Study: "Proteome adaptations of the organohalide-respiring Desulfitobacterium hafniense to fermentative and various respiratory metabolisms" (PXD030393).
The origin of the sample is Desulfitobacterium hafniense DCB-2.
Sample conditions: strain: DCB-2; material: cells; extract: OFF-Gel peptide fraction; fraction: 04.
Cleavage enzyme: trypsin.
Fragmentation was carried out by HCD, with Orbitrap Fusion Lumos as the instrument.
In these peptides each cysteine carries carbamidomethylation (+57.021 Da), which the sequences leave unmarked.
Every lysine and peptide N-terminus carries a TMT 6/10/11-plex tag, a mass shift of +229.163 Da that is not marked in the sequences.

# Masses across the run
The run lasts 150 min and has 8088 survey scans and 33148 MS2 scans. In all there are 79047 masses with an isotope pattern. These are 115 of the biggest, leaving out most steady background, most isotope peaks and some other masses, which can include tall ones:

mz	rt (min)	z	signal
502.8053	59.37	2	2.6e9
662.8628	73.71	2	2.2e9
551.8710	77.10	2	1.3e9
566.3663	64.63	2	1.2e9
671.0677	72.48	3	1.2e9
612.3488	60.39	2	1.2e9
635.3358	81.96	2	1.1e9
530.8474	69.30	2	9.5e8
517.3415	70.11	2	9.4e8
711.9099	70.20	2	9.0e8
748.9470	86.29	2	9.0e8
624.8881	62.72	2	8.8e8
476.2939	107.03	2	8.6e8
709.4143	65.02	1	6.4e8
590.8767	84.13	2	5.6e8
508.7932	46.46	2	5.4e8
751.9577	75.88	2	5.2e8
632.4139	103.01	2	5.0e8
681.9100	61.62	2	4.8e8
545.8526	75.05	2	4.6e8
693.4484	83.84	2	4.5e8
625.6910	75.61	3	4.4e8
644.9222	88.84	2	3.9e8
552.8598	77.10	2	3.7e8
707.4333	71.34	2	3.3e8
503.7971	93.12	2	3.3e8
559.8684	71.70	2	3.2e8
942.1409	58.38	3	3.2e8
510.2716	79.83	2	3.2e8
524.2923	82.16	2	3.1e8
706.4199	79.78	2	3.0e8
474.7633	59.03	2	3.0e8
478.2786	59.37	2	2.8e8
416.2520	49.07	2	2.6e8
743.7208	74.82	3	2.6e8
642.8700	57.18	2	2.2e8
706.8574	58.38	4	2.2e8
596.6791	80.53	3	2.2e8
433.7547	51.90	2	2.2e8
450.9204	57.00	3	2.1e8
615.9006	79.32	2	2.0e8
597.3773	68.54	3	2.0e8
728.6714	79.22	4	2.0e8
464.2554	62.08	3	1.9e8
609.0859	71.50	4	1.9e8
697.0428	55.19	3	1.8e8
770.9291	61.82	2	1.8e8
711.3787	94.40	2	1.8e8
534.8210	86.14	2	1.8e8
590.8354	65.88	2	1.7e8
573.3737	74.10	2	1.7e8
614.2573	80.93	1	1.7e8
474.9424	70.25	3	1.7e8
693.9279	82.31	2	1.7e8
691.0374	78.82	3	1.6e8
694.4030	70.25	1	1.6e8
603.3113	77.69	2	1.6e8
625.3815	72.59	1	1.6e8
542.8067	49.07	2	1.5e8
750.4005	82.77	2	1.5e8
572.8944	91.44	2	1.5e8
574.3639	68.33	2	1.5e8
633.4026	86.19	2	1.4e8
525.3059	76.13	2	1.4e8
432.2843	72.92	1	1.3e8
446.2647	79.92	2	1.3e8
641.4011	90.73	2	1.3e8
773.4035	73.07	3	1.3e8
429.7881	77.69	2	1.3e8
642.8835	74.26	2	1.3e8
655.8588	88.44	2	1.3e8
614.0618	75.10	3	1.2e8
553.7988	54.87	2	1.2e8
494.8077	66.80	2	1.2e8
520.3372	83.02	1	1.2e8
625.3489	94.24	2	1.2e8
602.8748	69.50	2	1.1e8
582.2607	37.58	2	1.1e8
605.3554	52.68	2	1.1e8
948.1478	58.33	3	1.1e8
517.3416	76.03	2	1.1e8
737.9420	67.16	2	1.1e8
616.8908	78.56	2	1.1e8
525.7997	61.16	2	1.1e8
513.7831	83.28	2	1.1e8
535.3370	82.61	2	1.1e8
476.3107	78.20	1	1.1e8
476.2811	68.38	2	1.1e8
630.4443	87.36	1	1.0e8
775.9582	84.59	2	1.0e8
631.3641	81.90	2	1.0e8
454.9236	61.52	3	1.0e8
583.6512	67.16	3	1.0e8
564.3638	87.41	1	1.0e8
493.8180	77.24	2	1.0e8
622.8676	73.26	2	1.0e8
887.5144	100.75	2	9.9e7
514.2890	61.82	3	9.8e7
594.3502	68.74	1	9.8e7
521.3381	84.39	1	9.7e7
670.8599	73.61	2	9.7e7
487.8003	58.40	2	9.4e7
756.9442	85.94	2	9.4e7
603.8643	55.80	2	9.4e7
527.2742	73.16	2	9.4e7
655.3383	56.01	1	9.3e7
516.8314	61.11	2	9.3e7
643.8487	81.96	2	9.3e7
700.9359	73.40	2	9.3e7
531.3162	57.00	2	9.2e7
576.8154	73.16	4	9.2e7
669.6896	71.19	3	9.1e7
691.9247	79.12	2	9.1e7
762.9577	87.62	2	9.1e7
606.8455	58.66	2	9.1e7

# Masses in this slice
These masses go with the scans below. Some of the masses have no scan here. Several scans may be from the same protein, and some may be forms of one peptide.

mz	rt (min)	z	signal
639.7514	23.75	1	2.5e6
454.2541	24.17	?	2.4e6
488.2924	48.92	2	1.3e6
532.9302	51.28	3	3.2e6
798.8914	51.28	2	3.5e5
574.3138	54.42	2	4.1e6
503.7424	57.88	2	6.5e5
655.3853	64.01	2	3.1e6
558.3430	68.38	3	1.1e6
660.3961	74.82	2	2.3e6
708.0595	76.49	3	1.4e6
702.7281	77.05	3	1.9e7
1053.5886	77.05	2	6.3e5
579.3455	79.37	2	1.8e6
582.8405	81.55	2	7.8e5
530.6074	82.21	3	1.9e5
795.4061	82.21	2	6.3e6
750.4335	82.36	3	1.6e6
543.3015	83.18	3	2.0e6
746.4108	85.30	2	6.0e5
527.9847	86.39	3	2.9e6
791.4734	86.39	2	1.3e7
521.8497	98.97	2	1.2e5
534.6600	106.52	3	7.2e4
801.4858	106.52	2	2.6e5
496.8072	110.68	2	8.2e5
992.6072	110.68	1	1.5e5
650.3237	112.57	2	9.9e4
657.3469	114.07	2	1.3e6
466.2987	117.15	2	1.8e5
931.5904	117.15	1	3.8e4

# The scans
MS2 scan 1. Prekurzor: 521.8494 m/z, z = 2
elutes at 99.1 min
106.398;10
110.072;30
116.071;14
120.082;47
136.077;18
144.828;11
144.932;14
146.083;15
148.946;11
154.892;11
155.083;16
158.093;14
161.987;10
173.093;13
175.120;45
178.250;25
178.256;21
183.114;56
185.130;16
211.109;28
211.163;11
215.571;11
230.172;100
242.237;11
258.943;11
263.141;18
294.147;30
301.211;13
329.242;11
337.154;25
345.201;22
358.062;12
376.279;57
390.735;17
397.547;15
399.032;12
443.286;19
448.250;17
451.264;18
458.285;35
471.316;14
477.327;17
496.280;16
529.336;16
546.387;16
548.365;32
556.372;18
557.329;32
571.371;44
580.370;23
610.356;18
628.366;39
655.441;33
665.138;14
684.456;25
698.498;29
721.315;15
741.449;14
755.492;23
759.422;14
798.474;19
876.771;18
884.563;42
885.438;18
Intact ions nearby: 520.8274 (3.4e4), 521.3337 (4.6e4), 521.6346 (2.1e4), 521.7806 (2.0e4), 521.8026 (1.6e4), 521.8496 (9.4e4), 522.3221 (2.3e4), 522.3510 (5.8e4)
Sequence: DLILALR (confidence 0.70)
Fragment matches: 158.093 [y1-NH3], 175.120 [y1], 230.172 [tag ion], 345.201 [b1], 458.285 [b2], 571.371 [b3], 684.456 [b4], 698.498 [y6], 755.492 [b5]

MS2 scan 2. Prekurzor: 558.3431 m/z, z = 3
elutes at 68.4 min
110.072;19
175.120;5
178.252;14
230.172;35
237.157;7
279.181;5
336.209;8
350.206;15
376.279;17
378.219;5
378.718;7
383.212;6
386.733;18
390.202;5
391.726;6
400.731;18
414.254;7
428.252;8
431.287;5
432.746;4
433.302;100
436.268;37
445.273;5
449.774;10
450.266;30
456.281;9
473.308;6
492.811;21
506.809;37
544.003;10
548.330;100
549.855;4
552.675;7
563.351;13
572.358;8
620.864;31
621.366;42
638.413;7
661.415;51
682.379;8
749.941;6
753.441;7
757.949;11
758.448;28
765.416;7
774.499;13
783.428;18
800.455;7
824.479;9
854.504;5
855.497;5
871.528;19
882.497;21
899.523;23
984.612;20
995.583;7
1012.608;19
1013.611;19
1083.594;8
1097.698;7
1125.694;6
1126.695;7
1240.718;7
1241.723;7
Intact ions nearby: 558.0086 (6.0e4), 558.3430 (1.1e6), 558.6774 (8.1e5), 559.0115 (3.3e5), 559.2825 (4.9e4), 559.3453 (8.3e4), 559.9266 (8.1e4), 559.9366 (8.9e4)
Sequence: SRPETVIIN[+0.9840]GK (confidence 0.99)
Fragment matches: 230.172 [tag ion], 237.157 [b2^2], 350.206 [b4^2], 376.279 [y1], 391.726 [b5-H2O^2], 400.731 [b5^2], 433.302 [y2], 450.266 [b6^2], 456.281 [b2-NH3], 473.308 [b2], 506.809 [b7^2], 548.330 [y3], 563.351 [b8^2], 620.864 [b9^2], 621.366 [b9^2 13C], 661.415 [y4], 682.379 [b4-NH3], 774.499 [y5], 783.428 [b5-NH3], 800.455 [b5], 871.528 [a6], 882.497 [b6-NH3], 899.523 [b6], 984.612 [a7], 995.583 [b7-NH3], 1012.608 [b7], 1013.611 [b7 13C], 1097.698 [a8], 1125.694 [b8], 1126.695 [b8 13C], 1240.718 [b9], 1241.723 [b9 13C]

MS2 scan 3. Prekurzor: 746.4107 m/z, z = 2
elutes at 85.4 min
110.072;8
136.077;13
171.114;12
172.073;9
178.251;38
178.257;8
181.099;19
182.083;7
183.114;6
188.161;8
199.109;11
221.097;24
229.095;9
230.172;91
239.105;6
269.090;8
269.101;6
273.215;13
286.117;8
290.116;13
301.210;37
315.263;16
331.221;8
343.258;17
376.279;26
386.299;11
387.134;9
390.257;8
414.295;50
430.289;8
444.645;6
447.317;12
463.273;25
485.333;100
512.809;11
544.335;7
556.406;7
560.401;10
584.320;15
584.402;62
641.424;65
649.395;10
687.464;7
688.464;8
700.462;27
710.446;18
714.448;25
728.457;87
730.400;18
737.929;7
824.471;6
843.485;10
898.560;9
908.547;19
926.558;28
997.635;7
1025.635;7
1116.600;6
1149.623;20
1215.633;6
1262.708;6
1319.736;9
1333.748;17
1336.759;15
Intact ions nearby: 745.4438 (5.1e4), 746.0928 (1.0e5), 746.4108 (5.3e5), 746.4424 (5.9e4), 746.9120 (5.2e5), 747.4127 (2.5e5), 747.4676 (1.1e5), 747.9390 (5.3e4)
Sequence: AIAVGSPTVNNGY (confidence 0.99)
Fragment matches: 136.077 [Imm-Y], 171.114 [AV internal], 172.073 [NG internal], 181.099 [PT-H2O internal], 182.083 [y1], 199.109 [PT internal], 229.095 [NN internal], 230.172 [tag ion], 239.105 [y2], 273.215 [a1], 286.117 [NNG internal], 301.210 [b1], 386.299 [a2], 414.295 [b2], 485.333 [b3], 556.406 [a4], 584.402 [b4], 641.424 [b5], 700.462 [a6], 710.446 [b6-H2O], 728.457 [b6], 898.560 [a8], 908.547 [b8-H2O], 926.558 [b8], 997.635 [a9], 1025.635 [b9]

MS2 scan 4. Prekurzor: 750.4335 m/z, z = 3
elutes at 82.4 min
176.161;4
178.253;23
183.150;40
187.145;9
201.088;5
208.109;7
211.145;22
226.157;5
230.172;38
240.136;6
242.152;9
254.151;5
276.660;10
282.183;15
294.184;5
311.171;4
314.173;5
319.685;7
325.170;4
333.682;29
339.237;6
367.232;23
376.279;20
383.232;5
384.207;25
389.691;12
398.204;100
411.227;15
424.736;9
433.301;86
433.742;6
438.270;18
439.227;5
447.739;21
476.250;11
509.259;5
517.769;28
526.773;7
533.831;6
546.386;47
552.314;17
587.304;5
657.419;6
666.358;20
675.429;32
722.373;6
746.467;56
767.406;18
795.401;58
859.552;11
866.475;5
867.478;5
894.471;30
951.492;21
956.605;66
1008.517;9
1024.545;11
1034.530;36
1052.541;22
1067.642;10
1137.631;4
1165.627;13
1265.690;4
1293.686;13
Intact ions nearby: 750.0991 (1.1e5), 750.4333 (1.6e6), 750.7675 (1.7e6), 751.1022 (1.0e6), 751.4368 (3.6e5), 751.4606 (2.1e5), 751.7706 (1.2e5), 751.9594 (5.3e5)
Sequence: HANNEVGTIQPIAEIGK (confidence 0.99)
Fragment matches: 183.150 [PI-CO internal], 201.088 [AE internal], 211.145 [PI internal], 230.172 [tag ion], 242.152 [IQ internal], 276.660 [b3^2], 282.183 [PIA internal], 314.173 [IAE internal], 325.170 [b4-NH3^2], 333.682 [b4^2], 339.237 [a1], 367.232 [b1], 376.279 [y1], 389.691 [b5-NH3^2], 398.204 [b5^2], 411.227 [PIAE internal], 433.301 [y2], 438.270 [b2], 439.227 [b6-NH3^2], 447.739 [b6^2], 476.250 [b7^2], 517.769 [b8-H2O^2], 526.773 [b8^2], 533.831 [y8-H2O^2], 546.386 [y3], 552.314 [b3], 657.419 [y4-H2O], 666.358 [b4], 675.429 [y4], 746.467 [y5], 767.406 [a5], 795.401 [b5], 859.552 [y6], 866.475 [a6], 867.478 [a6 13C], 894.471 [b6], 951.492 [b7], 956.605 [y7], 1024.545 [a8], 1034.530 [b8-H2O], 1052.541 [b8], 1067.642 [y8-NH3], 1137.631 [a9], 1165.627 [b9], 1265.690 [a10], 1293.686 [b10]

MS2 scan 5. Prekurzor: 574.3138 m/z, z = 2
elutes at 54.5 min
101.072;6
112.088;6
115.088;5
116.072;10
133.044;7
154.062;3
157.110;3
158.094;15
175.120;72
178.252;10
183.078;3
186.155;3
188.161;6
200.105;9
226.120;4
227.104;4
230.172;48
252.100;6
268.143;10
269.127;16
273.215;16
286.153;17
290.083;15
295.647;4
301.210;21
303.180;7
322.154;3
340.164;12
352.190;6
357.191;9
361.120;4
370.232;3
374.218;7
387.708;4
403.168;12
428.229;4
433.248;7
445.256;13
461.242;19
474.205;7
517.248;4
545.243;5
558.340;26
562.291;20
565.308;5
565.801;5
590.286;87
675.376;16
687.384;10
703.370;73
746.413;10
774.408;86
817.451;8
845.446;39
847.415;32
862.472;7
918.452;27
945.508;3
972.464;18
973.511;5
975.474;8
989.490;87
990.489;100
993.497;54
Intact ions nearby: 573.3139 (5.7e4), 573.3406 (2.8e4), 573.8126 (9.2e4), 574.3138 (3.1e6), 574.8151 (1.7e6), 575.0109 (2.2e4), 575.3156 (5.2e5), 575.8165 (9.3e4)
Sequence: ACELAAQR (confidence 0.99)
Fragment matches: 101.072 [Imm-Q], 112.088 [Imm-R-NH3], 133.044 [Imm-C(cam)], 157.110 [y1-H2O], 158.094 [y1-NH3], 175.120 [y1], 200.105 [AQ internal], 230.172 [tag ion], 273.215 [a1], 286.153 [y2-NH3], 290.083 [CE internal], 301.210 [b1], 303.180 [y2], 357.191 [y3-NH3], 374.218 [y3], 403.168 [CEL internal], 428.229 [y4-NH3], 433.248 [a2], 445.256 [y4], 461.242 [b2], 474.205 [CELA internal], 558.340 [y5], 562.291 [a3], 565.308 [precursor-H2O^2], 565.801 [precursor-NH3^2], 590.286 [b3], 675.376 [a4], 687.384 [y6], 703.370 [b4], 746.413 [a5], 774.408 [b5], 817.451 [a6], 845.446 [b6], 847.415 [y7], 945.508 [a7], 973.511 [b7]

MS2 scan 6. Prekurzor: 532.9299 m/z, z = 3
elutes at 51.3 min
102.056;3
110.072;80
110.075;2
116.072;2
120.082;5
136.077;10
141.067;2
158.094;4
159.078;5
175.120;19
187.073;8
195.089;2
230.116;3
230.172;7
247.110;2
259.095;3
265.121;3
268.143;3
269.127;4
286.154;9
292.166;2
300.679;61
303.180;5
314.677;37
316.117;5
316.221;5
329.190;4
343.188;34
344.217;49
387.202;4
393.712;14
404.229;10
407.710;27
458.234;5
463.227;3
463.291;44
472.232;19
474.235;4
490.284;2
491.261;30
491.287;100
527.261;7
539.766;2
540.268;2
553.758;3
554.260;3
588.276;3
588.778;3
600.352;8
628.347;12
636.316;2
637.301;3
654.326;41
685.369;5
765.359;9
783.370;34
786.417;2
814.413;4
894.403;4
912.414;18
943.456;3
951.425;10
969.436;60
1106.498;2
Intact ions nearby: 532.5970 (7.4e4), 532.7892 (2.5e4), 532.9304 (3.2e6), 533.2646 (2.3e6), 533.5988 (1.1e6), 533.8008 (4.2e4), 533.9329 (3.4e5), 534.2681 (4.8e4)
Sequence: NFHGEEYSTQR (confidence 0.99)
Fragment matches: 102.056 [Imm-E], 110.072 [Imm-H], 120.082 [Imm-F], 136.077 [Imm-Y], 158.094 [y1-NH3], 159.078 [GE-CO internal], 175.120 [y1], 187.073 [GE internal], 195.089 [HG internal], 230.116 [TQ internal], 230.172 [tag ion], 259.095 [EE internal], 286.154 [y2-NH3], 303.180 [y2], 314.677 [b3^2], 316.117 [GEE internal], 316.221 [a1], 343.188 [b4^2], 344.217 [b1], 387.202 [y3-NH3], 404.229 [y3], 407.710 [b5^2], 463.227 [b6-H2O^2], 463.291 [a2], 472.232 [b6^2], 474.235 [y4-NH3], 491.261 [y4], 491.287 [b2], 553.758 [b7^2], 554.260 [b7^2 13C], 588.276 [b8-H2O^2], 588.778 [b8-H2O^2 13C], 600.352 [a3], 628.347 [b3], 636.316 [y5-H2O], 637.301 [y5-NH3], 654.326 [y5], 685.369 [b4], 765.359 [y6-H2O], 783.370 [y6], 786.417 [a5], 814.413 [b5], 894.403 [y7-H2O], 912.414 [y7], 943.456 [b6], 951.425 [y8-H2O], 969.436 [y8], 1106.498 [y9]

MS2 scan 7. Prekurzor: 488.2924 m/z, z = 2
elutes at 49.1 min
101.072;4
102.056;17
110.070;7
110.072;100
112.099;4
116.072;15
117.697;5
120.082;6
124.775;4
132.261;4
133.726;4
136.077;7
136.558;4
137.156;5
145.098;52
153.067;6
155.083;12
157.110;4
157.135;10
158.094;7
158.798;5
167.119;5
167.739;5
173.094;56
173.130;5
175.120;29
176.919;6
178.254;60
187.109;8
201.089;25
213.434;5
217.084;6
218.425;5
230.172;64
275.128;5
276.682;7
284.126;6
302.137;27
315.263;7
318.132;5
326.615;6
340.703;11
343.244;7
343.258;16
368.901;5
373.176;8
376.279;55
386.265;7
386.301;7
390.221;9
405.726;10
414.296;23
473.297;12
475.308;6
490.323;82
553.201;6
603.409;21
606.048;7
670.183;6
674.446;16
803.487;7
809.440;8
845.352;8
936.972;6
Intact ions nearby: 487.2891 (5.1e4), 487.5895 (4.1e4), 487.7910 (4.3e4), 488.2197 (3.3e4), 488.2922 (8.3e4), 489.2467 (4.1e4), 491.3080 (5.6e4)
Sequence: not identified

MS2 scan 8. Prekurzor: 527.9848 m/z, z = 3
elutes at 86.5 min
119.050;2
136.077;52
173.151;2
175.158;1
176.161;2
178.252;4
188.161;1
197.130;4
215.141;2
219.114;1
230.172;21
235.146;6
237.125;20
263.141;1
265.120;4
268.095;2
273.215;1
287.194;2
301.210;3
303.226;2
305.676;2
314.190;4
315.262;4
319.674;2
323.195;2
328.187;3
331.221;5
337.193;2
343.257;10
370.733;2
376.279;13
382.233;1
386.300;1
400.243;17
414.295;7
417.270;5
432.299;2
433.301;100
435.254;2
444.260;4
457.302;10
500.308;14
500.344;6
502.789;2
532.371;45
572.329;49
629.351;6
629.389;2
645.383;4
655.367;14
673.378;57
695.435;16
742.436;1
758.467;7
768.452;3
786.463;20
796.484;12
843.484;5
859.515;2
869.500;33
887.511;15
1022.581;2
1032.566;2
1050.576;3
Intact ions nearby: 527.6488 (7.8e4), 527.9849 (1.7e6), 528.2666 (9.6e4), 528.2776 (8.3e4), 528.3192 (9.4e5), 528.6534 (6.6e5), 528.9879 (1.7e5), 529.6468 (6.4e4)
Sequence: INDTITYVGK (confidence 0.99)
Fragment matches: 136.077 [Imm-Y], 197.130 [TI-H2O internal], 215.141 [TI internal], 230.172 [tag ion], 235.146 [YV-CO internal], 237.125 [TY-CO internal], 263.141 [YV internal], 265.120 [TY internal], 315.262 [a1], 343.257 [b1], 376.279 [y1], 433.301 [y2], 457.302 [b2], 532.371 [y3], 572.329 [b3], 645.383 [a4], 655.367 [b4-H2O], 673.378 [b4], 695.435 [y4], 758.467 [a5], 768.452 [b5-H2O], 786.463 [b5], 796.484 [y5], 859.515 [a6], 869.500 [b6-H2O], 887.511 [b6], 1022.581 [a7], 1032.566 [b7-H2O], 1050.576 [b7]

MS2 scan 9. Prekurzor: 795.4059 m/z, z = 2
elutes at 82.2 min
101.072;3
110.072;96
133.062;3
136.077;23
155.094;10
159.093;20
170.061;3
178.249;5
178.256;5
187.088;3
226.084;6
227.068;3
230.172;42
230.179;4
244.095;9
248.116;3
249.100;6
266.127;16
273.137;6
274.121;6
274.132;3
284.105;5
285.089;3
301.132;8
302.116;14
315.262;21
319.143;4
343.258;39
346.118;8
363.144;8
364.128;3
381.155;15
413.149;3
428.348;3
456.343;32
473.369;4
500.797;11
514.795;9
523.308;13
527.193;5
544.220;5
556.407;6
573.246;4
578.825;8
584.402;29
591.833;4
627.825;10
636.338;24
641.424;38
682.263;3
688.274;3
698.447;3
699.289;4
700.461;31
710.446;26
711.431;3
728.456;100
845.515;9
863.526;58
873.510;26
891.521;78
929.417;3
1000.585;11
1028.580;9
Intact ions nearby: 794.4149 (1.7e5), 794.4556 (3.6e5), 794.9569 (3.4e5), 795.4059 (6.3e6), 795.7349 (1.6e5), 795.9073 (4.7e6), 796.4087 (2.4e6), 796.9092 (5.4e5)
Sequence: ILQGSYHQDWN (confidence 0.99)
Fragment matches: 101.072 [Imm-Q], 110.072 [Imm-H], 133.062 [y1], 136.077 [Imm-Y], 159.093 [Imm-W], 230.172 [tag ion], 244.095 [QD internal], 266.127 [HQ internal], 301.132 [y2-H2O], 302.116 [y2-NH3], 315.262 [a1], 319.143 [y2], 343.258 [b1], 381.155 [HQD internal], 428.348 [a2], 456.343 [b2], 514.795 [b7^2], 544.220 [y4-H2O], 556.407 [a3], 578.825 [b8^2], 584.402 [b3], 627.825 [b9-NH3^2], 636.338 [b9^2], 641.424 [b4], 682.263 [y5-NH3], 699.289 [y5], 700.461 [a5], 710.446 [b5-H2O], 711.431 [b5-NH3], 728.456 [b5], 863.526 [a6], 873.510 [b6-H2O], 891.521 [b6], 1000.585 [a7], 1028.580 [b7]

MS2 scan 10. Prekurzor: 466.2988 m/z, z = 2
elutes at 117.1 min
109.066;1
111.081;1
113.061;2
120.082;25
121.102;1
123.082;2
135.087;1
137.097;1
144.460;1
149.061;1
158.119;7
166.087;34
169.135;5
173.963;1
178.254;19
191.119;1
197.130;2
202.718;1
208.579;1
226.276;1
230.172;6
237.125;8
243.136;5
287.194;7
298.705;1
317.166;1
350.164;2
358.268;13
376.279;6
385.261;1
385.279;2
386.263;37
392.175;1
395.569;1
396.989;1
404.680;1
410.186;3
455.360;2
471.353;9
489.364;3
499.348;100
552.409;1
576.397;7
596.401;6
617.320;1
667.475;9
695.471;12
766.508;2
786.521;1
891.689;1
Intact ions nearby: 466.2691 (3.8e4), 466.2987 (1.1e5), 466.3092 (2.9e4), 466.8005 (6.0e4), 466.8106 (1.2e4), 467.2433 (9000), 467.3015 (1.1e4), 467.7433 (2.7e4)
Sequence: GVLPVAF (confidence 0.98)
Fragment matches: 120.082 [Imm-F], 166.087 [y1], 169.135 [PV-CO internal], 197.130 [PV internal], 230.172 [tag ion], 237.125 [y2], 287.194 [b1], 358.268 [a2], 386.263 [b2], 471.353 [a3], 499.348 [b3], 596.401 [b4], 667.475 [a5], 695.471 [b5], 766.508 [b6]

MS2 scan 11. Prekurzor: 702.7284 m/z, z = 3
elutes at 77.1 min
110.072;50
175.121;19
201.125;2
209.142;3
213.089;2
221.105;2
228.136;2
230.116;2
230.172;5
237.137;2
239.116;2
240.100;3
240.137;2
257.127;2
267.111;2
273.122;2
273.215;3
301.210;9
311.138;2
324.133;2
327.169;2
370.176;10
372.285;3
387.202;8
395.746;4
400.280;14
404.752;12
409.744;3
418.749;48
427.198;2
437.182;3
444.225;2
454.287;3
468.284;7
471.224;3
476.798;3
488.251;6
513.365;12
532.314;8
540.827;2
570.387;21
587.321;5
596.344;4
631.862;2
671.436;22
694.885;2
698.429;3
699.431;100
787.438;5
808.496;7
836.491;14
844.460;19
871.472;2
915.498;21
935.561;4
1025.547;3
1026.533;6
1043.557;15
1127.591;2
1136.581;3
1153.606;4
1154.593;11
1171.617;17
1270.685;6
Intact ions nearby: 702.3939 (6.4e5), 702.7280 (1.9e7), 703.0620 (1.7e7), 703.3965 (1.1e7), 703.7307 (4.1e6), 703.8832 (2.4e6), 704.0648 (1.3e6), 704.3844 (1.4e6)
Sequence: AVLGEHVQQAGSLVTPDR (confidence 0.99)
Fragment matches: 110.072 [Imm-H], 175.121 [y1], 201.125 [SL internal], 209.142 [HV-CO internal], 213.089 [PD internal], 228.136 [VQ internal], 230.172 [tag ion], 237.137 [HV internal], 239.116 [EH-CO internal], 257.127 [QQ internal], 267.111 [EH internal], 273.122 [y2-NH3], 273.215 [a1], 301.210 [b1], 324.133 [GEH internal], 370.176 [y3-NH3], 372.285 [a2], 387.202 [y3], 400.280 [b2], 409.744 [b6-H2O^2], 418.749 [b6^2], 468.284 [b7^2], 471.224 [y4-NH3], 488.251 [y4], 513.365 [b3], 532.314 [b8^2], 570.387 [b4], 587.321 [y5], 596.344 [b9^2], 631.862 [b10^2], 671.436 [a5], 694.885 [b12-H2O^2], 699.431 [b5], 787.438 [y7], 808.496 [a6], 836.491 [b6], 844.460 [y8], 915.498 [y9], 935.561 [b7], 1025.547 [y10-H2O], 1026.533 [y10-NH3], 1043.557 [y10], 1153.606 [y11-H2O], 1154.593 [y11-NH3], 1171.617 [y11], 1270.685 [y12]

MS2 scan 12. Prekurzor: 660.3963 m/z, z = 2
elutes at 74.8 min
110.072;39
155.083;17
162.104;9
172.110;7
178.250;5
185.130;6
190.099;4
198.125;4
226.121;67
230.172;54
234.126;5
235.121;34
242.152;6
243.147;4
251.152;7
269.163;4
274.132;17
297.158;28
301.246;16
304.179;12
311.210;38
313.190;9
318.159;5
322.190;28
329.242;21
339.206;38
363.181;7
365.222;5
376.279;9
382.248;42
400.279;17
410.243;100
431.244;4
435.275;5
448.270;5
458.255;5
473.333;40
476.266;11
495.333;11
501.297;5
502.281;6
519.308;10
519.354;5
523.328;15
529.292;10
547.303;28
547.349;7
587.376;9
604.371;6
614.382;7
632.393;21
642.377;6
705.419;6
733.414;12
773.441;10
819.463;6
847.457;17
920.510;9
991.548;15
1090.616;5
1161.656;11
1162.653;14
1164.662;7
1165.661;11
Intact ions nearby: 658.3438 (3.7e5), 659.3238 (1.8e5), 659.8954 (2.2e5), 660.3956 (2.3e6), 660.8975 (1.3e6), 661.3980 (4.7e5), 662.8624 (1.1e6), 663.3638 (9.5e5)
Sequence: VAFGENPK (confidence 0.99)
Fragment matches: 230.172 [tag ion], 301.246 [a1], 329.242 [b1], 376.279 [y1], 400.279 [b2], 473.333 [y2], 519.354 [a3], 547.349 [b3], 587.376 [y3], 604.371 [b4], 705.419 [a5], 733.414 [b5], 773.441 [y5], 819.463 [a6], 847.457 [b6], 920.510 [y6], 991.548 [y7]

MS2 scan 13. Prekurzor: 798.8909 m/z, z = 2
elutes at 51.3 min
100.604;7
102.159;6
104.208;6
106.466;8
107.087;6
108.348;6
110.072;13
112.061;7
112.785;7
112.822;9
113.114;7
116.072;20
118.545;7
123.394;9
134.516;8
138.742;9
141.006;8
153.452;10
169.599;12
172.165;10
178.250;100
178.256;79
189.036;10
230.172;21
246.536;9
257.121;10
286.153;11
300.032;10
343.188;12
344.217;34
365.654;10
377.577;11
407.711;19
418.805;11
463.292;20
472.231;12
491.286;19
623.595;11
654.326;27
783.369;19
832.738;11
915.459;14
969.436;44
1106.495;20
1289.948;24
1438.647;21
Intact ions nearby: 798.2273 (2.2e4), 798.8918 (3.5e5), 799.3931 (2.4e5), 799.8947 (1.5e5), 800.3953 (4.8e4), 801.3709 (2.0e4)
The same neutral mass as scan 6, in a different charge state and at about the same time. Shared peaks include scan 6's b1, b2, b5^2, b6^2, y5, y6, y8 and y9.
Sequence: NFHGEEYSTQR (confidence 0.99)
Fragment matches: 110.072 [Imm-H], 230.172 [tag ion], 286.153 [y2-NH3], 344.217 [b1], 407.711 [b5^2], 463.292 [a2], 472.231 [b6^2], 491.286 [b2], 654.326 [y5], 783.369 [y6], 969.436 [y8], 1106.495 [y9]

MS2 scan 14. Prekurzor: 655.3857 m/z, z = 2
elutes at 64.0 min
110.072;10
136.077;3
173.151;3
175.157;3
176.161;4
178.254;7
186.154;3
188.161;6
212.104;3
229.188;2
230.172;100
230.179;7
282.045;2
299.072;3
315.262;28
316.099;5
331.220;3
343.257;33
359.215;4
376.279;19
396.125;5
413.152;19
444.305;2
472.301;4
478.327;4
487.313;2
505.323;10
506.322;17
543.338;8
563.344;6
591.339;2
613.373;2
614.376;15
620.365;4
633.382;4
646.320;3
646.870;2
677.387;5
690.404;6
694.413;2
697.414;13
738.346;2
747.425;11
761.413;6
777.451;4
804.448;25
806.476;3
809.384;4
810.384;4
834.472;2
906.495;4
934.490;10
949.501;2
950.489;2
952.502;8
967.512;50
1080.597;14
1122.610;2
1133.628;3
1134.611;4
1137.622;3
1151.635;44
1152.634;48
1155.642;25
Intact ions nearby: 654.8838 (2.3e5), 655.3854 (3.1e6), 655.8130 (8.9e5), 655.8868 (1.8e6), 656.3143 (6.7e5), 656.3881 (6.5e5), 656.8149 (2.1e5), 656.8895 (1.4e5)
Sequence: IYGGGQEK (confidence 0.99)
Fragment matches: 136.077 [Imm-Y], 230.172 [tag ion], 315.262 [a1], 343.257 [b1], 376.279 [y1], 478.327 [a2], 487.313 [y2-H2O], 505.323 [y2], 506.322 [b2], 563.344 [b3], 620.365 [b4], 633.382 [y3], 646.870 [precursor-NH3^2], 677.387 [b5], 690.404 [y4], 747.425 [y5], 804.448 [y6], 906.495 [a7], 934.490 [b7], 949.501 [y7-H2O], 950.489 [y7-NH3], 967.512 [y7]

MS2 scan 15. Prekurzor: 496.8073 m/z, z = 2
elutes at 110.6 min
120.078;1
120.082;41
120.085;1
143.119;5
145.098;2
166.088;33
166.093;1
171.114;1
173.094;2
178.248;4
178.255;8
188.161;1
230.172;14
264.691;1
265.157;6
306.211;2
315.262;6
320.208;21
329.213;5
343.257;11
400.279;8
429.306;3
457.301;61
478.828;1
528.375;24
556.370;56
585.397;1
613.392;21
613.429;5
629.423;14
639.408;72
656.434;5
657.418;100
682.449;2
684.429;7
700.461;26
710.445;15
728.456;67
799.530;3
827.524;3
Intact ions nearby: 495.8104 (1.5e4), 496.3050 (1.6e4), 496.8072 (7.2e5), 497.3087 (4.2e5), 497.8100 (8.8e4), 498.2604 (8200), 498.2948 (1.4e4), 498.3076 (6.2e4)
Sequence: LGGVTAVF (confidence 0.99)
Fragment matches: 120.082 [Imm-F], 143.119 [AV-CO internal], 145.098 [TA-CO internal], 166.088 [y1], 171.114 [AV internal], 173.094 [TA internal], 230.172 [tag ion], 265.157 [y2], 315.262 [a1], 343.257 [b1], 400.279 [b2], 429.306 [a3], 457.301 [b3], 528.375 [a4], 556.370 [b4], 629.423 [a5], 639.408 [b5-H2O], 657.418 [b5], 700.461 [a6], 710.445 [b6-H2O], 728.456 [b6], 799.530 [a7], 827.524 [b7]

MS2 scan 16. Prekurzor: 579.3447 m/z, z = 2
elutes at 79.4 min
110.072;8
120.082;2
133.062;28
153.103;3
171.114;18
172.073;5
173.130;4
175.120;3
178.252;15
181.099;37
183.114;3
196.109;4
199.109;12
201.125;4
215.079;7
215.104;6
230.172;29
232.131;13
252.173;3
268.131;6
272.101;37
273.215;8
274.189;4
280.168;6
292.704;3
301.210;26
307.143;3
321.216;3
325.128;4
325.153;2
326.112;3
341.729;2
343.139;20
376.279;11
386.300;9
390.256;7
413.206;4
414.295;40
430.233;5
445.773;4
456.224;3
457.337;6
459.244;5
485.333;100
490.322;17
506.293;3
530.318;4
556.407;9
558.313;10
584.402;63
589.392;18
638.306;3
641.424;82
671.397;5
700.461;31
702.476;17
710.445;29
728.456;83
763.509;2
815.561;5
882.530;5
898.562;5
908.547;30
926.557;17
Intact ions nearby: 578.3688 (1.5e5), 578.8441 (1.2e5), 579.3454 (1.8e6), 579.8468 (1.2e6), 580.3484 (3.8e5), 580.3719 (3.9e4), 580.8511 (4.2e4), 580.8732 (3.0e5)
Relative to scan 3, this peptide measures about 334.13 Da lighter. Recurring here: scan 3's b1, b2, b3, b4, b5, b6 and b8.
Sequence: AIAVGSPTVN (confidence 0.99)
Fragment matches: 133.062 [y1], 171.114 [AV internal], 173.130 [TV-CO internal], 181.099 [PT-H2O internal], 183.114 [TV-H2O internal], 199.109 [PT internal], 201.125 [TV internal], 215.104 [y2-NH3], 230.172 [tag ion], 232.131 [y2], 273.215 [a1], 301.210 [b1], 386.300 [a2], 413.206 [y4-NH3], 414.295 [b2], 430.233 [y4], 457.337 [a3], 485.333 [b3], 556.407 [a4], 584.402 [b4], 641.424 [b5], 700.461 [a6], 710.445 [b6-H2O], 728.456 [b6], 898.562 [a8], 908.547 [b8-H2O], 926.557 [b8]

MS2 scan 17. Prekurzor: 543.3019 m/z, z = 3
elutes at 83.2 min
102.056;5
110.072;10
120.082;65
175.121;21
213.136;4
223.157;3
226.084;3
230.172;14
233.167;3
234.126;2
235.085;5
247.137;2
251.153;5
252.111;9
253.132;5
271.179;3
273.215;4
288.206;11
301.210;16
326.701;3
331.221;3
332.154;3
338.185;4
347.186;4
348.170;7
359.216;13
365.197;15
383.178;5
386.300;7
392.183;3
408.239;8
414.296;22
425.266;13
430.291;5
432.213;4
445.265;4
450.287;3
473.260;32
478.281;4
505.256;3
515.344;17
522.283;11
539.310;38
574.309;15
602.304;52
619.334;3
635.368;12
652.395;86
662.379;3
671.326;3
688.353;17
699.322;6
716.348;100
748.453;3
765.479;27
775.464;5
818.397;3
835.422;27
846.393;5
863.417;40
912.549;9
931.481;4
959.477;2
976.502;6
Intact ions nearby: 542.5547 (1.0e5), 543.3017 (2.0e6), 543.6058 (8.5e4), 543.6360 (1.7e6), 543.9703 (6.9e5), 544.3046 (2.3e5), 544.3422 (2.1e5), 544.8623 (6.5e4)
Sequence: ENENFILNHLR (confidence 0.99)
Fragment matches: 102.056 [Imm-E], 110.072 [Imm-H], 120.082 [Imm-F], 175.121 [y1], 213.136 [y3^2], 223.157 [HL-CO internal], 230.172 [tag ion], 251.153 [HL internal], 252.111 [NH internal], 271.179 [y2-NH3], 288.206 [y2], 326.701 [y5^2], 331.221 [a1], 359.216 [b1], 365.197 [LNH internal], 408.239 [y3-NH3], 425.266 [y3], 445.265 [a2], 473.260 [b2], 478.281 [ILNH internal], 522.283 [y4-NH3], 539.310 [y4], 574.309 [a3], 602.304 [b3], 635.368 [y5-NH3], 652.395 [y5], 688.353 [a4], 699.322 [b4-NH3], 716.348 [b4], 748.453 [y6-NH3], 765.479 [y6], 835.422 [a5], 846.393 [b5-NH3], 863.417 [b5], 912.549 [y7], 959.477 [b6-NH3], 976.502 [b6]

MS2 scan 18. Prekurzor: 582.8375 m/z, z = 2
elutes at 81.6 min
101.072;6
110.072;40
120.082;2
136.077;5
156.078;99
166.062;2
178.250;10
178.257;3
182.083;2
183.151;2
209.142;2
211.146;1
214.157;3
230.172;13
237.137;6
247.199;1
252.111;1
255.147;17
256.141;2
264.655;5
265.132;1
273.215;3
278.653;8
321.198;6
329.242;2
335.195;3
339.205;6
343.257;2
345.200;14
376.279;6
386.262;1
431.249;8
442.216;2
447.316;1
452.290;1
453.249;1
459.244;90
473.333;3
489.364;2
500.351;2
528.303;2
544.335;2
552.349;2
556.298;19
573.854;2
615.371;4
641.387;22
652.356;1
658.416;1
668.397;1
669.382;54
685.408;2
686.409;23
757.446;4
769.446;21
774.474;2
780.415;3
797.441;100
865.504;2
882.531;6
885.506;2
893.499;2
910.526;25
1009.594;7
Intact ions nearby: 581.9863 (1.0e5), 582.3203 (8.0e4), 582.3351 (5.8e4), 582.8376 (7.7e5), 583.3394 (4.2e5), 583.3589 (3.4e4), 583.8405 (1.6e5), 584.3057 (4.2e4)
Sequence: DNPLQIVH (confidence 0.99)
Fragment matches: 101.072 [Imm-Q], 110.072 [Imm-H], 156.078 [y1], 183.151 [PL-CO internal], 211.146 [PL internal], 230.172 [tag ion], 237.137 [y2-H2O], 255.147 [y2], 339.205 [PLQ internal], 345.200 [b1], 431.249 [a2], 442.216 [b2-NH3], 452.290 [PLQI internal], 453.249 [NPLQ internal], 459.244 [b2], 528.303 [a3], 556.298 [b3], 641.387 [a4], 652.356 [b4-NH3], 669.382 [b4], 769.446 [a5], 780.415 [b5-NH3], 797.441 [b5], 882.531 [a6], 893.499 [b6-NH3], 910.526 [b6], 1009.594 [b7]

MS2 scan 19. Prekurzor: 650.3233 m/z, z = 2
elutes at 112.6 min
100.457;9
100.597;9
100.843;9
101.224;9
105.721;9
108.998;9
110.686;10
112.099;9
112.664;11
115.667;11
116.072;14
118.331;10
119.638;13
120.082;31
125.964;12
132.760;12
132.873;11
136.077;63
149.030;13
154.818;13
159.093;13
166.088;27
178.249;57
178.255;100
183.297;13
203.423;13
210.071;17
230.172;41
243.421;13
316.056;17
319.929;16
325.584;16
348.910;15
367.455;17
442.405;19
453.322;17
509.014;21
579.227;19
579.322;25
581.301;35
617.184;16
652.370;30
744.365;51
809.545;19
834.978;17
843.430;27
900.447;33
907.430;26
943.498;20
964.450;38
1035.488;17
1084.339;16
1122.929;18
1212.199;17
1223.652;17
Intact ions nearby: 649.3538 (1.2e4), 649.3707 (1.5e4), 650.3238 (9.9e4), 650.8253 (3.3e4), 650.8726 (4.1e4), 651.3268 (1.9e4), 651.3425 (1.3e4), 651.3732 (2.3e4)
Sequence: FM[+15.9949]GYYGAVF (confidence 0.99)
Fragment matches: 120.082 [Imm-F], 136.077 [Imm-Y], 166.088 [y1], 230.172 [tag ion], 581.301 [b3], 744.365 [b4], 843.430 [b5-CH4SO], 900.447 [b6-CH4SO], 907.430 [b5], 964.450 [b6], 1035.488 [b7]

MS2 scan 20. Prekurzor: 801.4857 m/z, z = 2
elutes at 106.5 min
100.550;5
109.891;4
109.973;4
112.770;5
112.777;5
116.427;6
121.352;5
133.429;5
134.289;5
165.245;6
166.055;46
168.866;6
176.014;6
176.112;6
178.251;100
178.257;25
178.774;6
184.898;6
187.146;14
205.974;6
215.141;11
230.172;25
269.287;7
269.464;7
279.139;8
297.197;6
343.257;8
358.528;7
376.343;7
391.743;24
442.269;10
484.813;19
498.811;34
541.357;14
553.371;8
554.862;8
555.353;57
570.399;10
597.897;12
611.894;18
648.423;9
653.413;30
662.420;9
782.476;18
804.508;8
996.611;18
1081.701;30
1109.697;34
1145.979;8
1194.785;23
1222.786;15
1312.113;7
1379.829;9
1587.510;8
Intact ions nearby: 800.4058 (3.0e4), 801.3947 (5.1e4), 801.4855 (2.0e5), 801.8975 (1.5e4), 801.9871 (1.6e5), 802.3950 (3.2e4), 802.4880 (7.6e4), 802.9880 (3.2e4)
Sequence: AIRPDTILITIM[+15.9949] (confidence 0.98)
Fragment matches: 166.055 [y1], 215.141 [y2-CH4SO], 230.172 [tag ion], 279.139 [y2], 442.269 [b6^2], 498.811 [b7^2], 553.371 [b3-NH3], 555.353 [b8^2], 570.399 [b3], 611.894 [b9^2], 653.413 [b10-H2O^2], 662.420 [b10^2], 782.476 [b5], 996.611 [b7], 1081.701 [a8], 1109.697 [b8], 1194.785 [a9], 1222.786 [b9]

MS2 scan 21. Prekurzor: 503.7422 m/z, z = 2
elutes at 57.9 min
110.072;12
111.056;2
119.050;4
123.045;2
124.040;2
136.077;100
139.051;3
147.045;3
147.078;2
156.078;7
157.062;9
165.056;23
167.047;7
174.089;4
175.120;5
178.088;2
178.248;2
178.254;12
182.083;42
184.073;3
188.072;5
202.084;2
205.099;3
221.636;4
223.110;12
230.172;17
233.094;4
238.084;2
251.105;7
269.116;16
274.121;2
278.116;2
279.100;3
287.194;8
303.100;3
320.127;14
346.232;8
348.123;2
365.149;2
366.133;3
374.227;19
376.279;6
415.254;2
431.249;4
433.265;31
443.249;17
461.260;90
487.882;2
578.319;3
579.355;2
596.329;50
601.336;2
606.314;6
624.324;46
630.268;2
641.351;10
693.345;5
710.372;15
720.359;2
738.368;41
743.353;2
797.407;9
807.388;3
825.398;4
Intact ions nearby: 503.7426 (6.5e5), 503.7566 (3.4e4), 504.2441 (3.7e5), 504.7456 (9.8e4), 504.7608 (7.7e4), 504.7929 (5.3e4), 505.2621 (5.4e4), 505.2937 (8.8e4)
Sequence: GSSYNSY (confidence 0.99)
Fragment matches: 136.077 [Imm-Y], 174.089 [NS-CO internal], 182.083 [y1], 184.073 [NS-H2O internal], 202.084 [NS internal], 230.172 [tag ion], 251.105 [y2-H2O], 269.116 [y2], 278.116 [YN internal], 287.194 [b1], 346.232 [a2], 365.149 [y3-H2O], 366.133 [y3-NH3], 374.227 [b2], 433.265 [a3], 443.249 [b3-H2O], 461.260 [b3], 596.329 [a4], 606.314 [b4-H2O], 624.324 [b4], 710.372 [a5], 720.359 [b5-H2O], 738.368 [b5], 797.407 [a6], 807.388 [b6-H2O], 825.398 [b6]

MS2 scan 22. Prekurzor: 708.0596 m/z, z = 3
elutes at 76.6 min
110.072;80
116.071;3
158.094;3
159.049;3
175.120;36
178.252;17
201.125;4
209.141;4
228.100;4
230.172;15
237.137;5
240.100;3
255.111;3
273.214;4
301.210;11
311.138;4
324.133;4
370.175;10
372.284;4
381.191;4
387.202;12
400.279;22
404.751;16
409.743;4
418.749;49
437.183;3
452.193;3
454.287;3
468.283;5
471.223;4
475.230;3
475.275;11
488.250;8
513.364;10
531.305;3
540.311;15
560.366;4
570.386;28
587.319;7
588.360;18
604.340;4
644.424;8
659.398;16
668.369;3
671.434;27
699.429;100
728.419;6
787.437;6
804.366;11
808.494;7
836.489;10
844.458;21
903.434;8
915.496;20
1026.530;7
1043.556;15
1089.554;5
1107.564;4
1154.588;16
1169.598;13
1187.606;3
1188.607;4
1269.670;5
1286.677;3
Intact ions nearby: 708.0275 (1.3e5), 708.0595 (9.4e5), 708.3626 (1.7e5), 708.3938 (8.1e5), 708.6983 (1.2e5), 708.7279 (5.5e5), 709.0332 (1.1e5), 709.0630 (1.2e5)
Sequence: not identified

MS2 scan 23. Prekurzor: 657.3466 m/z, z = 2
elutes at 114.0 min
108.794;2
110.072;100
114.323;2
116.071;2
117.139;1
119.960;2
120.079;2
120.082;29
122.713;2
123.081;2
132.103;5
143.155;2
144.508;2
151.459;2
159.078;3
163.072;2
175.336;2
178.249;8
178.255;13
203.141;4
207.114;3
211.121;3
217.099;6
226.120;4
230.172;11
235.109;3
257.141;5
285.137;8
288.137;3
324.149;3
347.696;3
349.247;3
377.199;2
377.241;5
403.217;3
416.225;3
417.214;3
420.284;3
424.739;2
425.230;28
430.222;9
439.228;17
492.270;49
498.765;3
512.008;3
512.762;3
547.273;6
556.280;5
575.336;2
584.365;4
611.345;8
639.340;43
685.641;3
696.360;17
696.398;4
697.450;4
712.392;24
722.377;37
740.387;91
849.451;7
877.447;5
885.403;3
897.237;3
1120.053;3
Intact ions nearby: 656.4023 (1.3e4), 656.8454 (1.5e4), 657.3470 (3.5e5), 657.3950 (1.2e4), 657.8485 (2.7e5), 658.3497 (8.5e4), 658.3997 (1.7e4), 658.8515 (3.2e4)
Sequence: FDFTHFSAL (confidence 0.99)
Fragment matches: 110.072 [Imm-H], 120.082 [Imm-F], 132.103 [y1], 159.078 [SA internal], 203.141 [y2], 207.114 [FS-CO internal], 217.099 [FS-H2O internal], 230.172 [tag ion], 235.109 [FS internal], 257.141 [HF-CO internal], 285.137 [HF internal], 349.247 [a1], 377.241 [b1], 430.222 [b5-H2O^2], 439.228 [b5^2], 492.270 [b2], 512.762 [b6^2], 547.273 [b7-H2O^2], 556.280 [b7^2], 611.345 [a3], 639.340 [b3], 712.392 [a4], 722.377 [b4-H2O], 740.387 [b4], 849.451 [a5], 877.447 [b5]

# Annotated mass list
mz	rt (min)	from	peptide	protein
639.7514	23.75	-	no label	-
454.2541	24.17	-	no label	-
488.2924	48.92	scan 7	no label	-
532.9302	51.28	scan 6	NFHGEEYSTQR	Beta-lactamase domain protein (B8G130)
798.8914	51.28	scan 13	NFHGEEYSTQR	Beta-lactamase domain protein (B8G130)
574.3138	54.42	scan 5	ACELAAQR	iscS
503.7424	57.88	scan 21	GSSYNSY	Beta-lactamase domain protein (B8G130)
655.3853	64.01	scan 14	IYGGGQEK	iscS
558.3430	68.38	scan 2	SRPETVIIN[+0.9840]GK	Amidohydrolase (B8G2C7)
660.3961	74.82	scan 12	VAFGENPK	Amidohydrolase (B8G2C7)
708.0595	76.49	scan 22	no label	-
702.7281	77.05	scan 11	AVLGEHVQQAGSLVTPDR	alaS
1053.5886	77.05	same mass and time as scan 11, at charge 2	AVLGEHVQQAGSLVTPDR	alaS
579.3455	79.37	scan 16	AIAVGSPTVN	Beta-lactamase domain protein (B8G130)
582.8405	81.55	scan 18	DNPLQIVH	Beta-lactamase domain protein (B8G130)
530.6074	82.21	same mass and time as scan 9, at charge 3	ILQGSYHQDWN	Beta-lactamase domain protein (B8G130)
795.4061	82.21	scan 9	ILQGSYHQDWN	Beta-lactamase domain protein (B8G130)
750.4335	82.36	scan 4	HANNEVGTIQPIAEIGK	iscS
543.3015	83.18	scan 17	ENENFILNHLR	alaS
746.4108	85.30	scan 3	AIAVGSPTVNNGY	Beta-lactamase domain protein (B8G130)
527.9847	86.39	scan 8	INDTITYVGK	Beta-lactamase domain protein (B8G130)
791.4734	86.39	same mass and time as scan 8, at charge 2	INDTITYVGK	Beta-lactamase domain protein (B8G130)
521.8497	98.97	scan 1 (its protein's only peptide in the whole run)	DLILALR (uncertain)	ABC transporter related (B8FSR8), if the peptide is right (rests on one peptide)
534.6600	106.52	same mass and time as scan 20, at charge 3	AIRPDTILITIM[+15.9949]	iscS
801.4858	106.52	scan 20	AIRPDTILITIM[+15.9949]	iscS
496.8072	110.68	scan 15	LGGVTAVF	Amidohydrolase (B8G2C7)
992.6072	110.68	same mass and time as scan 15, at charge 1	LGGVTAVF	Amidohydrolase (B8G2C7)
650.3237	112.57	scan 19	FM[+15.9949]GYYGAVF	Alkylhydroperoxidase like protein, AhpD family (B8FS90)
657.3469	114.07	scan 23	FDFTHFSAL	alaS
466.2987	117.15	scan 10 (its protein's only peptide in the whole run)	GVLPVAF	Uncharacterized protein (B8FSL3) (rests on one peptide)
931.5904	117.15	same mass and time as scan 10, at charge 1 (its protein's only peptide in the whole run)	GVLPVAF	Uncharacterized protein (B8FSL3) (rests on one peptide)

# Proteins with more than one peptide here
- Scans 2, 12 and 15: 3 peptides of Amidohydrolase (Dhaf_1389, B8G2C7). These scans cover residues 110-117, 153-160 and 375-385 of its 389 residues.
- Scans 3, 6, 8, 9, 13, 16, 18 and 21: 7 peptides of Beta-lactamase domain protein (Dhaf_1187, B8G130). These scans cover residues 5-14, 21-38, 109-119, 231-238 and 305-317 of its 396 residues.
- Scans 4, 5, 14 and 20: 4 peptides of Cysteine desulfurase IscS (iscS, B8FQR1). These scans cover residues 136-164, 224-231 and 249-256 of its 400 residues.
- Scans 11, 17 and 23: 3 peptides of Alanine--tRNA ligase (alaS, Q24UT2). These scans cover residues 340-350, 575-592 and 595-603 of its 875 residues.